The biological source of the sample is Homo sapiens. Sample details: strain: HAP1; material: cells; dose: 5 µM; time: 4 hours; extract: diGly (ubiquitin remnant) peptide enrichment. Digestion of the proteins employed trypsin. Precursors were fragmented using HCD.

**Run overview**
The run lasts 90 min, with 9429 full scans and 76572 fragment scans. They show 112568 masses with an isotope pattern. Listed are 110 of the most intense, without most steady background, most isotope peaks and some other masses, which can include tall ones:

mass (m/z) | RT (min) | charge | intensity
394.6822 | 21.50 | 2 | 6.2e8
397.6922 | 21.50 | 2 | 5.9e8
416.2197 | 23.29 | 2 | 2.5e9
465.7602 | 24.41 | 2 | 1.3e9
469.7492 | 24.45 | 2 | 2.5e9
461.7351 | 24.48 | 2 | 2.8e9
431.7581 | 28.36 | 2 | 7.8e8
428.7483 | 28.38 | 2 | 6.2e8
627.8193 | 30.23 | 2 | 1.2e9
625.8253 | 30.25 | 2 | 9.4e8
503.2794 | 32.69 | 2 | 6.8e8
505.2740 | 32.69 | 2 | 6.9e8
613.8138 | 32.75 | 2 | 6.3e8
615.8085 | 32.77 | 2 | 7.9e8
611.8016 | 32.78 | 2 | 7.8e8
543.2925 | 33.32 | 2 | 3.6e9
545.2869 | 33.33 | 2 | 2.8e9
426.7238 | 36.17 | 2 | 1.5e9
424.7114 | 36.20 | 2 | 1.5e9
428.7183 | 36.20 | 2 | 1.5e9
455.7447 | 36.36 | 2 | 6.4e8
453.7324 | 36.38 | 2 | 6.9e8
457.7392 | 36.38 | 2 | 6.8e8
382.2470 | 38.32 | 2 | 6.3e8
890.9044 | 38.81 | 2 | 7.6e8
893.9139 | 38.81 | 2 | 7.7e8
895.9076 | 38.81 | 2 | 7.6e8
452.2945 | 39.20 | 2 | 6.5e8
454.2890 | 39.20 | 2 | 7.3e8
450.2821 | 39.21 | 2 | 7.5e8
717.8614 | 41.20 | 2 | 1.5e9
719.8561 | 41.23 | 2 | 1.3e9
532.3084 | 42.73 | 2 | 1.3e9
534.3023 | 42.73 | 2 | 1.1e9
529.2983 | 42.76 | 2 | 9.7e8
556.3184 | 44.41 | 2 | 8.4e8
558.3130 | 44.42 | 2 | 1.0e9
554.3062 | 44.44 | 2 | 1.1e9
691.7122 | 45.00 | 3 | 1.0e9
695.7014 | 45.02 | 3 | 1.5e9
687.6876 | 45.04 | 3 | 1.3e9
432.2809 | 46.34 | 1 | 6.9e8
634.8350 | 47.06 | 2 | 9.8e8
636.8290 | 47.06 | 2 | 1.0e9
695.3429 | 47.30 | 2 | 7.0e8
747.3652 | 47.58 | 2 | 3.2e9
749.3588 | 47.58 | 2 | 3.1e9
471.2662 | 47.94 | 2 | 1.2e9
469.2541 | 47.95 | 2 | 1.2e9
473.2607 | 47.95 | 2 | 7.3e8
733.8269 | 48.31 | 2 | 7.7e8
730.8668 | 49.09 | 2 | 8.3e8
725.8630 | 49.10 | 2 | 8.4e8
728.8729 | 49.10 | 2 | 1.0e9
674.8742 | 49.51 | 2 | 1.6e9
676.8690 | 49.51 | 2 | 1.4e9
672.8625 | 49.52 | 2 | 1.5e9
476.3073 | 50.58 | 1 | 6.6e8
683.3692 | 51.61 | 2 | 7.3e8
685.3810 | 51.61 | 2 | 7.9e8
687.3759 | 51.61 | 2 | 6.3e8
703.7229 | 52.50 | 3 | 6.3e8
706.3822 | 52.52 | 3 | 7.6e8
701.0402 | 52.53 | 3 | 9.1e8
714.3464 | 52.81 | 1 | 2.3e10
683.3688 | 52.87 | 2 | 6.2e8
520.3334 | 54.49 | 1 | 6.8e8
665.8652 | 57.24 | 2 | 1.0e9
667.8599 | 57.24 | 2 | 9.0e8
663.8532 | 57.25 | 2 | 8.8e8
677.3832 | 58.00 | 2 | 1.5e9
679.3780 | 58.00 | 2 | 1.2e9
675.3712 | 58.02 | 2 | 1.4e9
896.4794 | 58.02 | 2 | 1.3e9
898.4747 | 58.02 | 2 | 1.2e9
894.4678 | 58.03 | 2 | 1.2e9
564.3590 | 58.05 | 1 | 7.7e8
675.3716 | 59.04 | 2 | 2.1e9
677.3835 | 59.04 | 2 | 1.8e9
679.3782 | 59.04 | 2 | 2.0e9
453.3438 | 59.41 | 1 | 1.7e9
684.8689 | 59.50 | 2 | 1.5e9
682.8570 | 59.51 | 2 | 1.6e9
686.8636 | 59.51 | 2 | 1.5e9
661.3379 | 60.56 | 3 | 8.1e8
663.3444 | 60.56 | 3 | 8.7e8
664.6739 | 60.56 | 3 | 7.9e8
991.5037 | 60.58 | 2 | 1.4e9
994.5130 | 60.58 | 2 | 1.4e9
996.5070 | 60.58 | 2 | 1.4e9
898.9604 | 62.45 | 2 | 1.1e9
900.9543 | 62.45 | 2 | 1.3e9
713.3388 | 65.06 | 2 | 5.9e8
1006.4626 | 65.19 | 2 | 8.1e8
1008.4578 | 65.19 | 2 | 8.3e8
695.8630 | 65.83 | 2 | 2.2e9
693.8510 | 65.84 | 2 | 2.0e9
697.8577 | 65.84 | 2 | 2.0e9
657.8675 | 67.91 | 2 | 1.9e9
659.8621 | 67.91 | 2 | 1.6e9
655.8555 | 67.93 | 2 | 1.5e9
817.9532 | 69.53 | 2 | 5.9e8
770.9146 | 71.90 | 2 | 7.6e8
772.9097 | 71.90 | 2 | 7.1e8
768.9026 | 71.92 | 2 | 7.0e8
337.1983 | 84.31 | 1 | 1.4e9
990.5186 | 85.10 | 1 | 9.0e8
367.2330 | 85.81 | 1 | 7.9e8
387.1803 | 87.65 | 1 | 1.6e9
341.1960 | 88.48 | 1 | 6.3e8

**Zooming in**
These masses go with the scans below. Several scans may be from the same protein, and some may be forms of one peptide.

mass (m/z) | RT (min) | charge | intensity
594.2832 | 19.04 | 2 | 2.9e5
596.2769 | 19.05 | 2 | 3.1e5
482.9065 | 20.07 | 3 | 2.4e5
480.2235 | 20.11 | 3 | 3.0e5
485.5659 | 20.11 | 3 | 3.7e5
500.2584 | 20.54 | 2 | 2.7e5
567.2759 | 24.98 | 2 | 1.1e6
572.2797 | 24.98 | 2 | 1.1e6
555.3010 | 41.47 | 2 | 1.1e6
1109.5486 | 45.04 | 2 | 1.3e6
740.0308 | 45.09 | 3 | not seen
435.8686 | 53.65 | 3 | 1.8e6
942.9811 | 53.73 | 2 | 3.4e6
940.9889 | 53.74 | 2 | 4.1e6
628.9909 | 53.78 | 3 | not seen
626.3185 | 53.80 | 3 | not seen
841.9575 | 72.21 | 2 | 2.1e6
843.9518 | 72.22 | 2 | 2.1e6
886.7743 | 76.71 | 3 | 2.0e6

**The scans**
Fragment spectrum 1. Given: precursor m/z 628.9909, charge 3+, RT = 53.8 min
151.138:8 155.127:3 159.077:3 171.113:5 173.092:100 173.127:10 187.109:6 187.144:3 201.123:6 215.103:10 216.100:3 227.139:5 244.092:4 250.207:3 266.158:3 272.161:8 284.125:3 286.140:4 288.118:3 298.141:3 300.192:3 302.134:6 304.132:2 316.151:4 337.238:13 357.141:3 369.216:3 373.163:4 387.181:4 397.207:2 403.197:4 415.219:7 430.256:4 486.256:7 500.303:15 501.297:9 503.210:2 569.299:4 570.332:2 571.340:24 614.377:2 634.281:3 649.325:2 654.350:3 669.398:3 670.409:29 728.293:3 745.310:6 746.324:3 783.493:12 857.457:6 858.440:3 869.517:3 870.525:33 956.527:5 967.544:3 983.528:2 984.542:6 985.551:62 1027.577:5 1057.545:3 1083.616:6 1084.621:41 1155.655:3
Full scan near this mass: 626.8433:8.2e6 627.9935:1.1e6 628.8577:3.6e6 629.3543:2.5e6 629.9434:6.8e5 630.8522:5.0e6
Matched peaks:
* 155.127 = y_1
* 159.077 = b_2
* 266.158 = y_2-NH3
* 288.118 = b_3
* 357.141 = b_4-H2O
* 430.256 = y_3
* 501.297 = y_4
* 503.210 = b_5
* 614.377 = y_5
* 728.293 = b_7-NH3
* 745.310 = b_7
* 857.457 = y_7
* 956.527 = y_8
* 1027.577 = y_9
Sequence: TGESQNQLAVDQIAFQK(+8.01), probability 0.90

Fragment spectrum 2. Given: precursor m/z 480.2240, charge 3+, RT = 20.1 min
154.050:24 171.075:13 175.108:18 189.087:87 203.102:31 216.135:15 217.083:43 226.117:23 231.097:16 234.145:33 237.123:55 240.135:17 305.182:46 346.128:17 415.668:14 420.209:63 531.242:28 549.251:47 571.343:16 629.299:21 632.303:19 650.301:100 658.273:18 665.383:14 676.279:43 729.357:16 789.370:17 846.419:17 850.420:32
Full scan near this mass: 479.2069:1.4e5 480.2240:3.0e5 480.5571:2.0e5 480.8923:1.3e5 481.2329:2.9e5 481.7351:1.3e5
Matched peaks:
* 189.087 = a_2
* 203.102 = int(TE-CO)
* 216.135 = y_2-H2O
* 217.083 = b_2
* 231.097 = int(TE)
* 234.145 = y_2
* 305.182 = y_3
* 346.128 = int(TED)
* 420.209 = y_4
* 531.242 = y_5-H2O
* 549.251 = y_5
* 650.301 = y_6
* 658.273 = b_6-H2O
* 676.279 = b_6
* 789.370 = b_7
* 850.420 = y_8
Sequence: SEDKESLTEDASK, probability 0.99

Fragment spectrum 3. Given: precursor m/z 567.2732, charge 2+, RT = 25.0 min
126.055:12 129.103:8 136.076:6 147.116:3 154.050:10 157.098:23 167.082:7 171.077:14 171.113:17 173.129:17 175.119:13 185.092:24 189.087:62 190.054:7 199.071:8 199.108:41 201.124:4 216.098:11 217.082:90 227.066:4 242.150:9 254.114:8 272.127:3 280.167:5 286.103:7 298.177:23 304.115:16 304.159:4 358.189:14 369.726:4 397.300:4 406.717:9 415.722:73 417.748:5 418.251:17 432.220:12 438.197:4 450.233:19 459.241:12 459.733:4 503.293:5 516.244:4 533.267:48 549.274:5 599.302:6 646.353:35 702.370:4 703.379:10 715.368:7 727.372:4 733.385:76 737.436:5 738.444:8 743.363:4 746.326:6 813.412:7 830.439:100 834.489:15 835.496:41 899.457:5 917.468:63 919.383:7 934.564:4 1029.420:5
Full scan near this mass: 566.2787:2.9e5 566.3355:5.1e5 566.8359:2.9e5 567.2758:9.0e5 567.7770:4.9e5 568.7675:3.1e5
Matched peaks:
* 157.098 = int(SP-CO)
* 167.082 = int(SP-H2O)
* 173.129 = int(SL-CO)
* 175.119 = y_1
* 185.092 = int(SP)
* 189.087 = a_2
* 199.071 = b_2-H2O
* 201.124 = int(SL)
* 217.082 = b_2
* 254.114 = int(SPS-H2O)
* 272.127 = int(SPS)
* 280.167 = int(PSL-H2O)
* 286.103 = b_3-H2O
* 298.177 = int(PSL)
* 304.115 = b_3
* 304.159 = y_2
* 358.189 = y_6-H2O 2+
* 406.717 = y_7-H2O 2+
* 415.722 = y_7 2+
* 432.220 = y_3
* 450.233 = y_8-H2O 2+
* 459.241 = y_8 2+
* 516.244 = y_4-NH3
* 533.267 = y_4
* 646.353 = y_5
* 715.368 = y_6-H2O
* 733.385 = y_6
* 813.412 = y_7-NH3
* 830.439 = y_7
* 899.457 = y_8-H2O
* 917.468 = y_8
Sequence: SESPSLTQER, probability 0.99

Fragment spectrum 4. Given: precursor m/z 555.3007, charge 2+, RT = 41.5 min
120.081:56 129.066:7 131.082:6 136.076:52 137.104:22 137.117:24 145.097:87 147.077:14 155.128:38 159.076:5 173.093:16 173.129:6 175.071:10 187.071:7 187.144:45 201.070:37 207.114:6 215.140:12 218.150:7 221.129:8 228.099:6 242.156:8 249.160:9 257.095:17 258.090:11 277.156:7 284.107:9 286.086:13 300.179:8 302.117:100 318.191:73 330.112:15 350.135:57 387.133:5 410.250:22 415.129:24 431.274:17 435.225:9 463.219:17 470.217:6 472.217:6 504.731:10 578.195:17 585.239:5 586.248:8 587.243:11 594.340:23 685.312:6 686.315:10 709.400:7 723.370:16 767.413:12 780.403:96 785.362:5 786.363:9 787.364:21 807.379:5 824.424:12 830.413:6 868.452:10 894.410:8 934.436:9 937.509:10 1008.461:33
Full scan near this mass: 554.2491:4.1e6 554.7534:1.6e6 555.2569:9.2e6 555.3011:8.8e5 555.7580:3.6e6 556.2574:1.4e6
Matched peaks:
* 137.117 = y_1-H2O
* 145.097 = a_2
* 155.128 = y_1
* 173.093 = b_2
* 410.250 = y_4
* 709.400 = y_7
* 824.424 = y_8
* 937.509 = y_9
Sequence: TALDLADPSAK(+8.01), probability 0.75

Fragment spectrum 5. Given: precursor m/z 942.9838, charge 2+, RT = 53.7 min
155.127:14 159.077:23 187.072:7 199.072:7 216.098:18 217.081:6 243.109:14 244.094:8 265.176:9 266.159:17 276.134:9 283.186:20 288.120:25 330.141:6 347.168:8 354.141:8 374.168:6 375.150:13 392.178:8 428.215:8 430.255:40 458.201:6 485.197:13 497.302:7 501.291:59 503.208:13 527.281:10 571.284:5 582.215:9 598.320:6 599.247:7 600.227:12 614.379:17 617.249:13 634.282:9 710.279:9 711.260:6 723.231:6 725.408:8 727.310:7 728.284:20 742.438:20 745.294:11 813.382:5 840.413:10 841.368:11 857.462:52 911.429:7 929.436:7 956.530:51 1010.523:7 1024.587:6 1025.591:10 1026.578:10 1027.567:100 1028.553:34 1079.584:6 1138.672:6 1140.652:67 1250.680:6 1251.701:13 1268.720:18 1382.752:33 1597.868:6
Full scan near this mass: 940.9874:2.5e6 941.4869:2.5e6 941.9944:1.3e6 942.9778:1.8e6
The same neutral mass as scan 1, in a different charge state and at about the same time. Recurring here: scan 1's b_5, y_1, y_3, y_4, y_5, y_7, y_8 and y_9.
Matched peaks:
* 155.127 = y_1
* 159.077 = b_2
* 187.072 = int(GE)
* 199.072 = int(ES-H2O)
* 216.098 = int(SQ)
* 217.081 = int(ES)
* 243.109 = int(QN)
* 244.094 = int(DQ)
* 265.176 = y_2-H2O
* 266.159 = y_2-NH3
* 276.134 = int(FQ)
* 283.186 = y_2
* 288.120 = b_3
* 330.141 = int(SQN)
* 375.150 = b_4
* 428.215 = int(DQIA)
* 430.255 = y_3
* 458.201 = int(SQNQ)
* 485.197 = b_5-H2O
* 501.291 = y_4
* 503.208 = b_5
* 599.247 = b_6-H2O
* 600.227 = b_6-NH3
* 614.379 = y_5
* 617.249 = b_6
* 725.408 = y_6-NH3
* 727.310 = b_7-H2O
* 728.284 = b_7-NH3
* 742.438 = y_6
* 841.368 = b_8-NH3
* 857.462 = y_7
* 911.429 = b_9-H2O
* 929.436 = b_9
* 956.530 = y_8
* 1027.567 = y_9
* 1140.652 = y_10
* 1251.701 = y_11-NH3
* 1268.720 = y_11
* 1382.752 = y_12
Sequence: TGESQNQLAVDQIAFQK(+8.01), probability 0.99

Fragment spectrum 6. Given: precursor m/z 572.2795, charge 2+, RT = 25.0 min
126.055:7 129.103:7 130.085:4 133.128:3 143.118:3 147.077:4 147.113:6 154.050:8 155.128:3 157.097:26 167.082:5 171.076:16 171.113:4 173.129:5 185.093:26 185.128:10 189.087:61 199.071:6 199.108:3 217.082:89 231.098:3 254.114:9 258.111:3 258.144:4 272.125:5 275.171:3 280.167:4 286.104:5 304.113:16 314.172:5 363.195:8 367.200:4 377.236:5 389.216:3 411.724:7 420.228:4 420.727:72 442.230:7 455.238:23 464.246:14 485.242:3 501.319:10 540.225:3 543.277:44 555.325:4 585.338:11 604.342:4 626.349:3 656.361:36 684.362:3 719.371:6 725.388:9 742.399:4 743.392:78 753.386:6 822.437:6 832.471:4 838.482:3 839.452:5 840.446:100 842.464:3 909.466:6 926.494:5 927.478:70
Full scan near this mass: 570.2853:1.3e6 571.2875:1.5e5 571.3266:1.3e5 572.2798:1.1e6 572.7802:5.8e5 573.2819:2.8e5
Compared with scan 3, the neutral mass is about 10.01 Da heavier. Shared peaks include that scan's b_2 and b_3. Moved by the same mass: scan 3's y_1 to 185.128, y_2 to 314.172, y_3 to 442.230, y_4 to 543.277, y_5 to 656.361.
Matched peaks:
* 157.097 = int(SP-CO)
* 167.082 = int(SP-H2O)
* 185.093 = int(SP)
* 185.128 = y_1
* 189.087 = a_2
* 199.071 = b_2-H2O
* 217.082 = b_2
* 254.114 = int(SPS-H2O)
* 258.111 = int(QE)
* 272.125 = int(SPS)
* 286.104 = b_3-H2O
* 304.113 = b_3
* 314.172 = y_2
* 363.195 = y_6-H2O 2+
* 411.724 = y_7-H2O 2+
* 420.727 = y_7 2+
* 442.230 = y_3
* 455.238 = y_8-H2O 2+
* 464.246 = y_8 2+
* 543.277 = y_4
* 656.361 = y_5
* 725.388 = y_6-H2O
* 743.392 = y_6
* 822.437 = y_7-H2O
* 840.446 = y_7
* 909.466 = y_8-H2O
* 927.478 = y_8
Sequence: SESPSLTQER(+10.01), probability 0.99

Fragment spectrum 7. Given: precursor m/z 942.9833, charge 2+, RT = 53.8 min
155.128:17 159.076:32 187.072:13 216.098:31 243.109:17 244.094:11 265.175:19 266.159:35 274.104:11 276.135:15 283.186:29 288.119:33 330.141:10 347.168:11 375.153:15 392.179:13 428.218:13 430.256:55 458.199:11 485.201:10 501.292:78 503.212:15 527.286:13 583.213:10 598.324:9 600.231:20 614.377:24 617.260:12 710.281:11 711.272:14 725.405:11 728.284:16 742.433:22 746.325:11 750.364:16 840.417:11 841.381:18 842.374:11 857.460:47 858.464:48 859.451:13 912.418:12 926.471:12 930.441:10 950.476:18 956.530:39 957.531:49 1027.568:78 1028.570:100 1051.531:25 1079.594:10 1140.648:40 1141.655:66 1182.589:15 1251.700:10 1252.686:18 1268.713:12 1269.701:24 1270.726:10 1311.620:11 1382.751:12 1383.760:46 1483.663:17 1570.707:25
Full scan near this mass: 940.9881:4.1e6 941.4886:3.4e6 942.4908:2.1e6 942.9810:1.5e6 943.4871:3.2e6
The same precursor as scan 5 and at about the same time. Recurring here: scan 5's y_5, y_6, y_7, y_8, y_9, y_10, y_11 and y_12.
Matched peaks:
* 155.128 = y_1
* 159.076 = b_2
* 187.072 = int(GE)
* 216.098 = int(SQ)
* 243.109 = int(QN)
* 244.094 = int(DQ)
* 265.175 = y_2-H2O
* 266.159 = y_2-NH3
* 274.104 = int(GES)
* 276.135 = int(FQ)
* 283.186 = y_2
* 288.119 = b_3
* 330.141 = int(SQN)
* 375.153 = b_4
* 428.218 = int(DQIA)
* 430.256 = y_3
* 458.199 = int(SQNQ)
* 485.201 = b_5-H2O
* 501.292 = y_4
* 503.212 = b_5
* 600.231 = b_6-NH3
* 614.377 = y_5
* 617.260 = b_6
* 725.405 = y_6-NH3
* 728.284 = b_7-NH3
* 742.433 = y_6
* 841.381 = b_8-NH3
* 857.460 = y_7
* 858.464 = y_7 M+1
* 912.418 = b_9-NH3
* 956.530 = y_8
* 1027.568 = y_9
* 1028.570 = y_9 M+1
* 1140.648 = y_10
* 1251.700 = y_11-NH3
* 1268.713 = y_11
* 1382.751 = y_12
Sequence: TGESQNQLAVDQIAFQK(+8.01), probability 0.99

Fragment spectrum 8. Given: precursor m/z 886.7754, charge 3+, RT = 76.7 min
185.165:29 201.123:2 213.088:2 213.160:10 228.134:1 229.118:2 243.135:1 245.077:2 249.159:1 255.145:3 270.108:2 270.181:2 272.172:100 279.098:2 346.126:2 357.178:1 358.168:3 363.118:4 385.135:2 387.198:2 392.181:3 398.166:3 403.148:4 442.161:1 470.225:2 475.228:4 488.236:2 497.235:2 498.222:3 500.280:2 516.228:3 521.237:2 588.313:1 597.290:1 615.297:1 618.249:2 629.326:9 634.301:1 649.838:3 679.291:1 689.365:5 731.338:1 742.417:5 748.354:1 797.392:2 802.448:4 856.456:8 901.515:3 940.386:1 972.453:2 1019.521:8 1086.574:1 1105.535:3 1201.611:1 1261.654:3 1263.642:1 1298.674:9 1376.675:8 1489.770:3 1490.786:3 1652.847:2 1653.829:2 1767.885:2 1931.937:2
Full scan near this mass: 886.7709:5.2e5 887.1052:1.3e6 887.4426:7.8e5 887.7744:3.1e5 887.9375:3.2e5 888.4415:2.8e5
Matched peaks:
* 185.165 = a_2
* 201.123 = int(DL-CO)
* 213.088 = int(DP)
* 213.160 = b_2
* 228.134 = int(NI)
* 229.118 = int(DL)
* 243.135 = int(IE)
* 245.077 = int(ED)
* 255.145 = y_2-NH3
* 270.181 = b_3
* 272.172 = y_2
* 279.098 = int(YD)
* 346.126 = int(TED)
* 357.178 = int(NIE)
* 387.198 = y_3
* 392.181 = int(DLY)
* 403.148 = int(GTED)
* 442.161 = int(YDY)
* 500.280 = b_5
* 521.237 = int(DK(+114.04)Y)
* 597.290 = b_6-H2O
* 615.297 = b_6
* 629.326 = y_5
* 742.417 = y_6
* 856.456 = y_7
* 1019.521 = y_8
* 1261.654 = y_9
* 1376.675 = y_10
* 1489.770 = y_11
* 1652.847 = y_12
* 1767.885 = y_13
Sequence: VLGTEDLYDYIDK(+114.04)YNIELDPR, probability 0.99

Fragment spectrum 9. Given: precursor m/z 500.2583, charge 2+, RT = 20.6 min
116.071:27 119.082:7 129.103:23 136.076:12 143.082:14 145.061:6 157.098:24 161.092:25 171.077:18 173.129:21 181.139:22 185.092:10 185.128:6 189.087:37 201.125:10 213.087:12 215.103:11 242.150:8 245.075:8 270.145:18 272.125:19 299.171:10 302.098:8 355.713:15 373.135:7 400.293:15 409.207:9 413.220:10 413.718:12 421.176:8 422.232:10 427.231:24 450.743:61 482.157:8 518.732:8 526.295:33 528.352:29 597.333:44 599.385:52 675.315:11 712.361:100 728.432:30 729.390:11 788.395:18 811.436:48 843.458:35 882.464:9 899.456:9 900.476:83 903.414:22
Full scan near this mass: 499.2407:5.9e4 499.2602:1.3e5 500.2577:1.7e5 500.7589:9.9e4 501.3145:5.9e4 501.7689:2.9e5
Matched peaks:
* 161.092 = a_2
* 171.077 = b_2-H2O
* 185.128 = y_1
* 189.087 = b_2
* 242.150 = y_2
* 270.145 = b_3-H2O
* 299.171 = y_3
* 427.231 = y_4
* 526.295 = y_5
* 597.333 = y_6
* 712.361 = y_7
* 811.436 = y_8
Sequence: STVDAVQGGR(+10.01), probability 0.99

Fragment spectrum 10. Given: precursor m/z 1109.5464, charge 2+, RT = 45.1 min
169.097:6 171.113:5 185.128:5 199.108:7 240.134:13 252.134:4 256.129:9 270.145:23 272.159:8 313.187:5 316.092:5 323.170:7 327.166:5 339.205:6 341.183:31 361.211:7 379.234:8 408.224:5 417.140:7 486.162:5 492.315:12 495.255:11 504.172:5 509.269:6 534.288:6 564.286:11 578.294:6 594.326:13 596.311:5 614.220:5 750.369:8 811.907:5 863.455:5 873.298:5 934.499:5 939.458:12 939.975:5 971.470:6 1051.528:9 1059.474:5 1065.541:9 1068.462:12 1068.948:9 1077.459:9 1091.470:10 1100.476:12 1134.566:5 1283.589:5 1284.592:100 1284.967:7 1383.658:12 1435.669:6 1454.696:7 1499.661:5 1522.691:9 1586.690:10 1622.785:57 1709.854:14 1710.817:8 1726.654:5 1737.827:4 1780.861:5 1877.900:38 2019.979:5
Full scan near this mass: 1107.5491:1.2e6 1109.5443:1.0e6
Matched peaks:
* 169.097 = int(PA)
* 171.113 = a_2
* 199.108 = b_2
* 240.134 = int(PAA)
* 252.134 = b_3-H2O
* 256.129 = int(PAS)
* 270.145 = b_3
* 313.187 = a_4
* 323.170 = b_4-H2O
* 327.166 = int(APAS)
* 339.205 = int(PAAV)
* 341.183 = b_4
* 408.224 = int(PAAPA)
* 495.255 = int(PAAPAS)
* 509.269 = b_6
* 578.294 = b_7-H2O
* 934.499 = b_11
* 939.458 = y_20 2+
* 971.470 = y_10
* 1284.592 = y_13
* 1383.658 = y_14
* 1454.696 = y_15
* 1622.785 = y_17
* 1780.861 = y_19
* 1877.900 = y_20
* 2019.979 = y_22
Sequence: TPAAPASPAAVPSEGSGGSTTGWR(+6.02), probability 0.90

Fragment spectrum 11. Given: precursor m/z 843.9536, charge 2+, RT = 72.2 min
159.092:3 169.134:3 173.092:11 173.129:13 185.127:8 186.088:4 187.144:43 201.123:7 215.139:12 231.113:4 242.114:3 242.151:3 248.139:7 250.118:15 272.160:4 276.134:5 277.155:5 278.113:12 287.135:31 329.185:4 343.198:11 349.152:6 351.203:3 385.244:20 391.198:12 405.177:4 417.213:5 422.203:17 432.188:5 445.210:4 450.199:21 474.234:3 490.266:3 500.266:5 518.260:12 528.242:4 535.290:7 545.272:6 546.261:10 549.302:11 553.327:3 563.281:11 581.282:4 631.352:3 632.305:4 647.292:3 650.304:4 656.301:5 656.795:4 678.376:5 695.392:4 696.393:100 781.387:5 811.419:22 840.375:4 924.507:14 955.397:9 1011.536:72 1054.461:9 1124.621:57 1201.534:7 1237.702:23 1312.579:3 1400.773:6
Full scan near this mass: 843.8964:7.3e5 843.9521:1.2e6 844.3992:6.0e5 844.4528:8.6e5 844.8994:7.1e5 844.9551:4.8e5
Matched peaks:
* 173.092 = b_2
* 173.129 = int(IS-CO)
* 185.127 = y_1
* 186.088 = int(AN)
* 201.123 = int(IS)
* 250.118 = int(NY-CO)
* 272.160 = y_2
* 277.155 = int(YL)
* 278.113 = int(NY)
* 287.135 = b_3
* 349.152 = int(ANY)
* 385.244 = y_3
* 391.198 = int(NYL)
* 422.203 = a_4
* 432.188 = b_4-H2O
* 450.199 = b_4
* 500.266 = y_4
* 535.290 = a_5
* 545.272 = b_5-H2O
* 546.261 = b_5-NH3
* 563.281 = b_5
* 678.376 = y_6-H2O
* 696.393 = y_6
* 811.419 = y_7
* 924.507 = y_8
* 1011.536 = y_9
* 1124.621 = y_10
* 1237.702 = y_11
* 1400.773 = y_12
Sequence: TANYLISIDPVDLSR(+10.01), probability 0.99

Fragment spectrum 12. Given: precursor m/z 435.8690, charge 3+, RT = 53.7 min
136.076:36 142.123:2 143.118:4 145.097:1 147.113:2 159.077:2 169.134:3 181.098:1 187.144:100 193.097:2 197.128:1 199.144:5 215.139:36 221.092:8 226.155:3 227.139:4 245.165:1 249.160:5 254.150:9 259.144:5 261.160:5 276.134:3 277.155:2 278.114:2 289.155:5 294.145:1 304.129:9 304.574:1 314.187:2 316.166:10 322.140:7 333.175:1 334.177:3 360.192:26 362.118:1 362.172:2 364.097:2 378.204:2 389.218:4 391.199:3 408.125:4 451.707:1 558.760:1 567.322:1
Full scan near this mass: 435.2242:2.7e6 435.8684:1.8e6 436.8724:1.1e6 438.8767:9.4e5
Matched peaks: no assignments
Sequence: no confident match

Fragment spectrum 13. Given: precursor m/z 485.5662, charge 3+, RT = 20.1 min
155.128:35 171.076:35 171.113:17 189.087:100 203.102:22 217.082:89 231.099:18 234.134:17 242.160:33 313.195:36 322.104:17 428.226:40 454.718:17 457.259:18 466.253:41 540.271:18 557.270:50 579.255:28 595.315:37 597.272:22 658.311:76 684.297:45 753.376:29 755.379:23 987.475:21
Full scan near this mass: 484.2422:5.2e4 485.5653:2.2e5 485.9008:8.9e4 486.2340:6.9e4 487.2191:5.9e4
Matched peaks:
* 155.128 = y_1
* 189.087 = a_2
* 203.102 = int(TE-CO)
* 217.082 = b_2
* 231.099 = int(TE)
* 242.160 = y_2
* 313.195 = y_3
* 428.226 = y_4
* 557.270 = y_5
* 579.255 = b_5-H2O
* 597.272 = b_5
* 658.311 = y_6
* 684.297 = b_6
* 753.376 = y_7-H2O
* 987.475 = y_9
Sequence: SEDK(+8.01)ESLTEDASK(+8.01), probability 0.99

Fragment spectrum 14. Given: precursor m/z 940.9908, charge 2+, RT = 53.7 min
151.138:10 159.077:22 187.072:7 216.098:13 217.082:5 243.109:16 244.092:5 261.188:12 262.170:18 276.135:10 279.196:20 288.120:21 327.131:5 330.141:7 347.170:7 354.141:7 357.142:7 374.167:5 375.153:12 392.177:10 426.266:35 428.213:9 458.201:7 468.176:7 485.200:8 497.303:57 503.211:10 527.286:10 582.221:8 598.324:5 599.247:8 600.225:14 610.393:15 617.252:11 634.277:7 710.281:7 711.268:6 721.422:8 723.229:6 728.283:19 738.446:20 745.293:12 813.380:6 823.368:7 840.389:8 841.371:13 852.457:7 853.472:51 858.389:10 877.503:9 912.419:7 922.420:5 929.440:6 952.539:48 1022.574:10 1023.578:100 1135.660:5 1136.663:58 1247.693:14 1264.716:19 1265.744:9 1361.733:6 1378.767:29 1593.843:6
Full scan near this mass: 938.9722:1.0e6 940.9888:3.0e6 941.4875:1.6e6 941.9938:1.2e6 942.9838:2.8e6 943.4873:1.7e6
Against scan 1, the neutral mass is about 3.98 Da lighter. Recurring here: scan 1's b_2, b_3 and b_5. Shifted by that mass: scan 1's y_1 to 151.138, y_3 to 426.266, y_4 to 497.303, y_5 to 610.393, y_7 to 853.472.
Matched peaks:
* 151.138 = y_1
* 159.077 = b_2
* 187.072 = int(GE)
* 216.098 = int(SQ)
* 217.082 = int(ES)
* 243.109 = int(QN)
* 244.092 = int(DQ)
* 261.188 = y_2-H2O
* 262.170 = y_2-NH3
* 276.135 = int(FQ)
* 279.196 = y_2
* 288.120 = b_3
* 330.141 = int(SQN)
* 347.170 = int(AFQ)
* 357.142 = b_4-H2O
* 375.153 = b_4
* 426.266 = y_3
* 428.213 = int(DQIA)
* 458.201 = int(SQNQ)
* 485.200 = b_5-H2O
* 497.303 = y_4
* 503.211 = b_5
* 599.247 = b_6-H2O
* 600.225 = b_6-NH3
* 610.393 = y_5
* 617.252 = b_6
* 721.422 = y_6-NH3
* 728.283 = b_7-NH3
* 738.446 = y_6
* 840.389 = b_8-H2O
* 841.371 = b_8-NH3
* 853.472 = y_7
* 858.389 = b_8
* 929.440 = b_9
* 952.539 = y_8
* 1023.578 = y_9
* 1136.663 = y_10
* 1247.693 = y_11-NH3
* 1264.716 = y_11
* 1361.733 = y_12-NH3
* 1378.767 = y_12
* 1593.843 = y_14
Sequence: TGESQNQLAVDQIAFQK(+4.03), probability 0.99

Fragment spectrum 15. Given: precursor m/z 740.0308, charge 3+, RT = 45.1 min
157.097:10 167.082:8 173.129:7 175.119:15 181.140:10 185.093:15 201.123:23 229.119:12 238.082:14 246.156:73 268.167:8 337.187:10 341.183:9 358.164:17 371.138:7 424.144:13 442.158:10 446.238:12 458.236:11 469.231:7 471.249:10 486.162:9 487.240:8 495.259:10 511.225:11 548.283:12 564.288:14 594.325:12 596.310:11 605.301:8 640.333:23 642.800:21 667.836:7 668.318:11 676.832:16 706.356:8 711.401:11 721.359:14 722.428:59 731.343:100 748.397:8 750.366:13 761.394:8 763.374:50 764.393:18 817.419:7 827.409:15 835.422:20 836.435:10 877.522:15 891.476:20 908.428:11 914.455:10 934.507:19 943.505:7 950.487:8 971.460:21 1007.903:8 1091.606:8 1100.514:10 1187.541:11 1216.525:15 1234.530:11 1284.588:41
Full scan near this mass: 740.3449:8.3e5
Same neutral mass as scan 10, in a different charge state and at about the same time. Shared peaks include that scan's b_4, b_11, y_10 and y_13.
Matched peaks:
* 181.140 = y_1
* 268.167 = int(AVP)
* 337.187 = int(PAAP)
* 341.183 = b_4
* 495.259 = int(PAAPAS)
* 596.310 = b_7
* 642.800 = y_13 2+
* 706.356 = y_23 3+
* 763.374 = y_16 2+
* 764.393 = b_9
* 817.419 = b_10-H2O
* 827.409 = y_8
* 835.422 = b_10
* 914.455 = y_9
* 934.507 = b_11
* 971.460 = y_10
* 1100.514 = y_11
* 1187.541 = y_12
* 1284.588 = y_13
Sequence: TPAAPASPAAVPSEGSGGSTTGWR(+6.02), probability 0.99

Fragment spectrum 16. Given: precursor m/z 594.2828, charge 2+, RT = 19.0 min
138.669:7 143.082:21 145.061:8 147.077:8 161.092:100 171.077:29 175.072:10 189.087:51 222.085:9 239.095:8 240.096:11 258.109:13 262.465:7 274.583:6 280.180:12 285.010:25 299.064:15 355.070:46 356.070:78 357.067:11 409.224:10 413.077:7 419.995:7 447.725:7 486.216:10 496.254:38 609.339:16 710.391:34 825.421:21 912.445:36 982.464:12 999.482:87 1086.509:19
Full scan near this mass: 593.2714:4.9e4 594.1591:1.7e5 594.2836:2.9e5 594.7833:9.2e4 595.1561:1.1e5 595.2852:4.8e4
Matched peaks:
* 147.077 = int(SS-CO)
* 161.092 = a_2
* 171.077 = b_2-H2O
* 175.072 = int(SS)
* 189.087 = b_2
* 258.109 = b_3-H2O
* 280.180 = y_2
* 409.224 = y_3
* 447.725 = y_8-H2O 2+
* 496.254 = y_4
* 609.339 = y_5
* 710.391 = y_6
* 825.421 = y_7
* 912.445 = y_8
* 999.482 = y_9
* 1086.509 = y_10
Sequence: TSSSDTLSEEK(+4.03), probability 0.99

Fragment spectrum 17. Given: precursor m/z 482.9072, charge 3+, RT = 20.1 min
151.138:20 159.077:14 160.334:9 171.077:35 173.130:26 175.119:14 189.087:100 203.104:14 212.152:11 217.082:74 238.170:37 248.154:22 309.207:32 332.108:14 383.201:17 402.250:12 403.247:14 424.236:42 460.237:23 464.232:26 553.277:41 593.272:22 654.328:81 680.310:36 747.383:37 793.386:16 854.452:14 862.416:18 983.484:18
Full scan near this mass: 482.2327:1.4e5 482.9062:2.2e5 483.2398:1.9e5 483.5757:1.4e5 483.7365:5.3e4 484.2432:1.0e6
Matched peaks:
* 151.138 = y_1
* 159.077 = int(AS)
* 189.087 = a_2
* 217.082 = b_2
* 238.170 = y_2
* 248.154 = int(DK(+4.03))
* 309.207 = y_3
* 332.108 = b_3
* 424.236 = y_4
* 464.232 = b_4
* 553.277 = y_5
* 593.272 = b_5
* 654.328 = y_6
* 680.310 = b_6
* 793.386 = b_7
* 854.452 = y_8
* 983.484 = y_9
Sequence: SEDK(+4.03)ESLTEDASK(+4.03), probability 0.99

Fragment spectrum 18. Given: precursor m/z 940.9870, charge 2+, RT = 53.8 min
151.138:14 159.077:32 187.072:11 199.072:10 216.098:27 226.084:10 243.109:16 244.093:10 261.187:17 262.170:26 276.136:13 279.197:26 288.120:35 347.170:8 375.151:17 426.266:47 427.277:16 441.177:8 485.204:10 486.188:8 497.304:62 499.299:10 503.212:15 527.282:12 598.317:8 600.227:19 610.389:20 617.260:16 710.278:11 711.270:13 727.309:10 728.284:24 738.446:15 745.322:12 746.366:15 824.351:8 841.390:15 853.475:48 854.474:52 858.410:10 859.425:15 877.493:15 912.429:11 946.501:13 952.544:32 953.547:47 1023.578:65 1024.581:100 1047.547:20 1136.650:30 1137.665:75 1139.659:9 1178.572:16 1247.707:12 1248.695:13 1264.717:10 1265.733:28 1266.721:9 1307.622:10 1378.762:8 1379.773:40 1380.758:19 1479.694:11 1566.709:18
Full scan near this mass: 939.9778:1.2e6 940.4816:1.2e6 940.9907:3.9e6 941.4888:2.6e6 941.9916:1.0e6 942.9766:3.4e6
The same precursor as scan 14 and at about the same time. The peaks in common include that scan's y_5, y_6, y_7, y_8, y_9, y_10, y_11 and y_12.
Matched peaks:
* 151.138 = y_1
* 159.077 = b_2
* 187.072 = int(GE)
* 216.098 = int(SQ)
* 243.109 = int(QN)
* 244.093 = int(DQ)
* 261.187 = y_2-H2O
* 262.170 = y_2-NH3
* 276.136 = int(FQ)
* 279.197 = y_2
* 288.120 = b_3
* 347.170 = int(AFQ)
* 375.151 = b_4
* 426.266 = y_3
* 485.204 = b_5-H2O
* 486.188 = b_5-NH3
* 497.304 = y_4
* 503.212 = b_5
* 600.227 = b_6-NH3
* 610.389 = y_5
* 617.260 = b_6
* 727.309 = b_7-H2O
* 728.284 = b_7-NH3
* 738.446 = y_6
* 745.322 = b_7
* 853.475 = y_7
* 952.544 = y_8
* 1023.578 = y_9
* 1136.650 = y_10
* 1247.707 = y_11-NH3
* 1264.717 = y_11
* 1378.762 = y_12
Sequence: TGESQNQLAVDQIAFQK(+4.03), probability 0.99

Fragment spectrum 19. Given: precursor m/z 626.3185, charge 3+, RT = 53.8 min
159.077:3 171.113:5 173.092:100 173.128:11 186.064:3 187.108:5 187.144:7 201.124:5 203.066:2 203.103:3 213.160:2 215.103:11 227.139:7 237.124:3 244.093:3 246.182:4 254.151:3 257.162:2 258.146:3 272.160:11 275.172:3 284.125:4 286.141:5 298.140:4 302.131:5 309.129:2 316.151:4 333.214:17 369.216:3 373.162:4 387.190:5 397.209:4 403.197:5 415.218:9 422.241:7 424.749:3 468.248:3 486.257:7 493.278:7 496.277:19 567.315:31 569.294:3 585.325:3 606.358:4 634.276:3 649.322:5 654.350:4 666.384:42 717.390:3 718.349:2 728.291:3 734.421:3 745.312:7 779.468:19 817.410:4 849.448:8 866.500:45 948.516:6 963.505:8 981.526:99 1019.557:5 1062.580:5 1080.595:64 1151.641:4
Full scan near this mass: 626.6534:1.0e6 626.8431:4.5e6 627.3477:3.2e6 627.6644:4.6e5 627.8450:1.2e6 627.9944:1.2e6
Compared with scan 18, this peptide measures about 4.03 Da lighter. Recurring here: scan 18's b_2 and b_7. Moved by the same mass: that scan's y_2 to 275.172, y_3 to 422.241, y_4 to 493.278, y_5 to 606.358, y_6 to 734.421.
Matched peaks:
* 159.077 = b_2
* 257.162 = y_2-H2O
* 258.146 = y_2-NH3
* 275.172 = y_2
* 422.241 = y_3
* 493.278 = y_4
* 606.358 = y_5
* 717.390 = y_6-NH3
* 728.291 = b_7-NH3
* 734.421 = y_6
* 745.312 = b_7
* 849.448 = y_7
* 948.516 = y_8
* 1019.557 = y_9
Sequence: TGESQNQLAVDQIAFQK, probability 0.90
Another precursor seems to contribute: TAVDSLVAYSVK, charge 2, m/z 626.84; its peaks: b_2 173.092, y_2 246.182, b_3 272.160, y_3 333.214, b_4 387.190, y_4 496.277, y_5 567.315, y_6 666.384, y_7 779.468, y_8 866.500, y_9 981.526, y_10 1080.595

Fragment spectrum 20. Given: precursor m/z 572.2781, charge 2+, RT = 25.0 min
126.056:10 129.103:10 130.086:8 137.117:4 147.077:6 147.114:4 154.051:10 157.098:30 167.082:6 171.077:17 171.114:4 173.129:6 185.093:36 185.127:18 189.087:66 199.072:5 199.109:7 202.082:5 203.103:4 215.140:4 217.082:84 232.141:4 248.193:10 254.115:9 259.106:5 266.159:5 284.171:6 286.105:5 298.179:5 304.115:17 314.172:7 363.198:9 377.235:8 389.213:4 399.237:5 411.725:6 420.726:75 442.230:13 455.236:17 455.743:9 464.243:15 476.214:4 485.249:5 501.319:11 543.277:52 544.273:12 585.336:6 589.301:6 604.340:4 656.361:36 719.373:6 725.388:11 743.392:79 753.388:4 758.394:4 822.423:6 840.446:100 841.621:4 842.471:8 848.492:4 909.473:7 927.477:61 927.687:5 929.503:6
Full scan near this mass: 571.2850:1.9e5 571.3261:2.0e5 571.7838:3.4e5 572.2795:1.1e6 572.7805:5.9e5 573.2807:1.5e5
The same precursor as scan 6 and at about the same time. Recurring here: scan 6's y_3, y_4, y_5, y_6, y_7, y_7 2+, y_8 and y_8 2+.
Matched peaks:
* 157.098 = int(SP-CO)
* 167.082 = int(SP-H2O)
* 185.093 = int(SP)
* 185.127 = y_1
* 189.087 = a_2
* 199.072 = b_2-H2O
* 215.140 = int(LT)
* 217.082 = b_2
* 286.105 = b_3-H2O
* 298.179 = int(PSL)
* 304.115 = b_3
* 314.172 = y_2
* 363.198 = y_6-H2O 2+
* 411.725 = y_7-H2O 2+
* 420.726 = y_7 2+
* 442.230 = y_3
* 455.236 = y_8-H2O 2+
* 464.243 = y_8 2+
* 543.277 = y_4
* 656.361 = y_5
* 725.388 = y_6-H2O
* 743.392 = y_6
* 840.446 = y_7
* 909.473 = y_8-H2O
* 927.477 = y_8
Sequence: SESPSLTQER(+10.01), probability 0.99

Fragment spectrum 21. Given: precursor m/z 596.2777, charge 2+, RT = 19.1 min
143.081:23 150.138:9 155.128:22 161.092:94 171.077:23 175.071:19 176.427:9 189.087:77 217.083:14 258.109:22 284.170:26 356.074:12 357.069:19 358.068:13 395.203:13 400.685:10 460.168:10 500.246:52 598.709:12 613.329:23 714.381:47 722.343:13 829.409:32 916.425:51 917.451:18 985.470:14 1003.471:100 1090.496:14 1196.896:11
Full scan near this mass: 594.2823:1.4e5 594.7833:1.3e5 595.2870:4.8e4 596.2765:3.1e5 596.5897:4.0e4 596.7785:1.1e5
Compared with scan 16, the neutral mass is about 3.99 Da heavier. The peaks in common include that scan's b_2. Moved by the same mass: scan 16's y_2 to 284.170, y_4 to 500.246, y_5 to 613.329, y_6 to 714.381, y_7 to 829.409.
Matched peaks:
* 155.128 = y_1
* 161.092 = a_2
* 171.077 = b_2-H2O
* 175.071 = int(SS)
* 189.087 = b_2
* 217.083 = int(DT)
* 258.109 = b_3-H2O
* 284.170 = y_2
* 395.203 = y_3-H2O
* 460.168 = b_5-H2O
* 500.246 = y_4
* 613.329 = y_5
* 714.381 = y_6
* 829.409 = y_7
* 916.425 = y_8
* 985.470 = y_9-H2O
* 1003.471 = y_9
* 1090.496 = y_10
Sequence: TSSSDTLSEEK(+8.01), probability 0.99

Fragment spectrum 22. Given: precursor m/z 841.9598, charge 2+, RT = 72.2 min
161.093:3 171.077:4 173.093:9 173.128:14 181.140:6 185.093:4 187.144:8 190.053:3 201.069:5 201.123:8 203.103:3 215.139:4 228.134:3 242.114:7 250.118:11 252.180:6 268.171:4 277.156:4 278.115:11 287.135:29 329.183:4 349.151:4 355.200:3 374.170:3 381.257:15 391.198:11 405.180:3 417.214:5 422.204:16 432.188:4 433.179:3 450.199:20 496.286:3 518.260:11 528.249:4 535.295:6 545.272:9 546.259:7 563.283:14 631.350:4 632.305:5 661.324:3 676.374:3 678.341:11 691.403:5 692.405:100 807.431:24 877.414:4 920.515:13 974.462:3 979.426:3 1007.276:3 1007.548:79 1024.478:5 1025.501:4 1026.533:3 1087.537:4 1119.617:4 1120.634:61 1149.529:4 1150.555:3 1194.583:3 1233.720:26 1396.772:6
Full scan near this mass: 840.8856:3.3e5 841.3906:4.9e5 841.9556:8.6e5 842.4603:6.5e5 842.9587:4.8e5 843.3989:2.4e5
Compared with scan 11, this peptide measures about 3.99 Da lighter. The peaks in common include that scan's b_2, b_3, b_4 and b_5. Moved by the same mass: scan 11's y_1 to 181.140, y_2 to 268.171, y_3 to 381.257, y_4 to 496.286, y_6 to 692.405.
Matched peaks:
* 173.093 = b_2
* 173.128 = int(IS-CO)
* 181.140 = y_1
* 201.123 = int(IS)
* 250.118 = int(NY-CO)
* 268.171 = y_2
* 277.156 = int(YL)
* 278.115 = int(NY)
* 287.135 = b_3
* 349.151 = int(ANY)
* 381.257 = y_3
* 391.198 = int(NYL)
* 422.204 = a_4
* 432.188 = b_4-H2O
* 450.199 = b_4
* 496.286 = y_4
* 545.272 = b_5-H2O
* 546.259 = b_5-NH3
* 563.283 = b_5
* 676.374 = b_6
* 692.405 = y_6
* 807.431 = y_7
* 920.515 = y_8
* 1007.548 = y_9
* 1120.634 = y_10
* 1233.720 = y_11
* 1396.772 = y_12
Sequence: TANYLISIDPVDLSR(+6.02), probability 0.99

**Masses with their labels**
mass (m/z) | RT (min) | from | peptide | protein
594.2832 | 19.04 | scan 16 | TSSSDTLSEEK(+4.03) | FANCD2
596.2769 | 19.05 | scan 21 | TSSSDTLSEEK(+8.01) | FANCD2
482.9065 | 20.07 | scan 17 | SEDK(+4.03)ESLTEDASK(+4.03) | FANCD2
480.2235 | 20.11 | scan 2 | SEDKESLTEDASK | FANCD2
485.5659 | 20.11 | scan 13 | SEDK(+8.01)ESLTEDASK(+8.01) | FANCD2
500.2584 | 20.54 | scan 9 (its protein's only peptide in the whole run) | STVDAVQGGR(+10.01) | RNF31 (rests on one peptide)
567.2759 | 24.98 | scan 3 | SESPSLTQER | FANCD2
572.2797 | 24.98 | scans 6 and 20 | SESPSLTQER(+10.01) | FANCD2
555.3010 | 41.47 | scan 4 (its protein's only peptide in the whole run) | TALDLADPSAK(+8.01) (uncertain) | TNKS2, if the peptide is right (rests on one peptide)
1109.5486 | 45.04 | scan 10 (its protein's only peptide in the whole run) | TPAAPASPAAVPSEGSGGSTTGWR(+6.02) | CENPB (rests on one peptide)
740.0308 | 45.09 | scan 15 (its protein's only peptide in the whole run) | TPAAPASPAAVPSEGSGGSTTGWR(+6.02) | CENPB (rests on one peptide)
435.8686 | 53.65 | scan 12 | unknown | -
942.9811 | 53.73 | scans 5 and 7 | TGESQNQLAVDQIAFQK(+8.01) | FANCD2
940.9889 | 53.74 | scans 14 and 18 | TGESQNQLAVDQIAFQK(+4.03) | FANCD2
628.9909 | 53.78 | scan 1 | TGESQNQLAVDQIAFQK(+8.01) | FANCD2
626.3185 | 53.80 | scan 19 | TGESQNQLAVDQIAFQK | FANCD2
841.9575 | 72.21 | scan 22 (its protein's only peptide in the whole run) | TANYLISIDPVDLSR(+6.02) | TULP3 (rests on one peptide)
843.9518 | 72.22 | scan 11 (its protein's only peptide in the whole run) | TANYLISIDPVDLSR(+10.01) | TULP3 (rests on one peptide)
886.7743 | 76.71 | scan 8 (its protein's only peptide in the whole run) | VLGTEDLYDYIDK(+114.04)YNIELDPR | CSNK2A1 (rests on one peptide)

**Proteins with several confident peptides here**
- Scans 1, 2, 3, 5, 6, 7, 13, 14, 16, 17, 18, 19, 20 and 21: 4 peptides of Fanconi anemia group D2 protein (FANCD2, Q9BXW9). These scans cover residues 10-22, 61-77, 590-599 and 879-889 of its 1451 residues.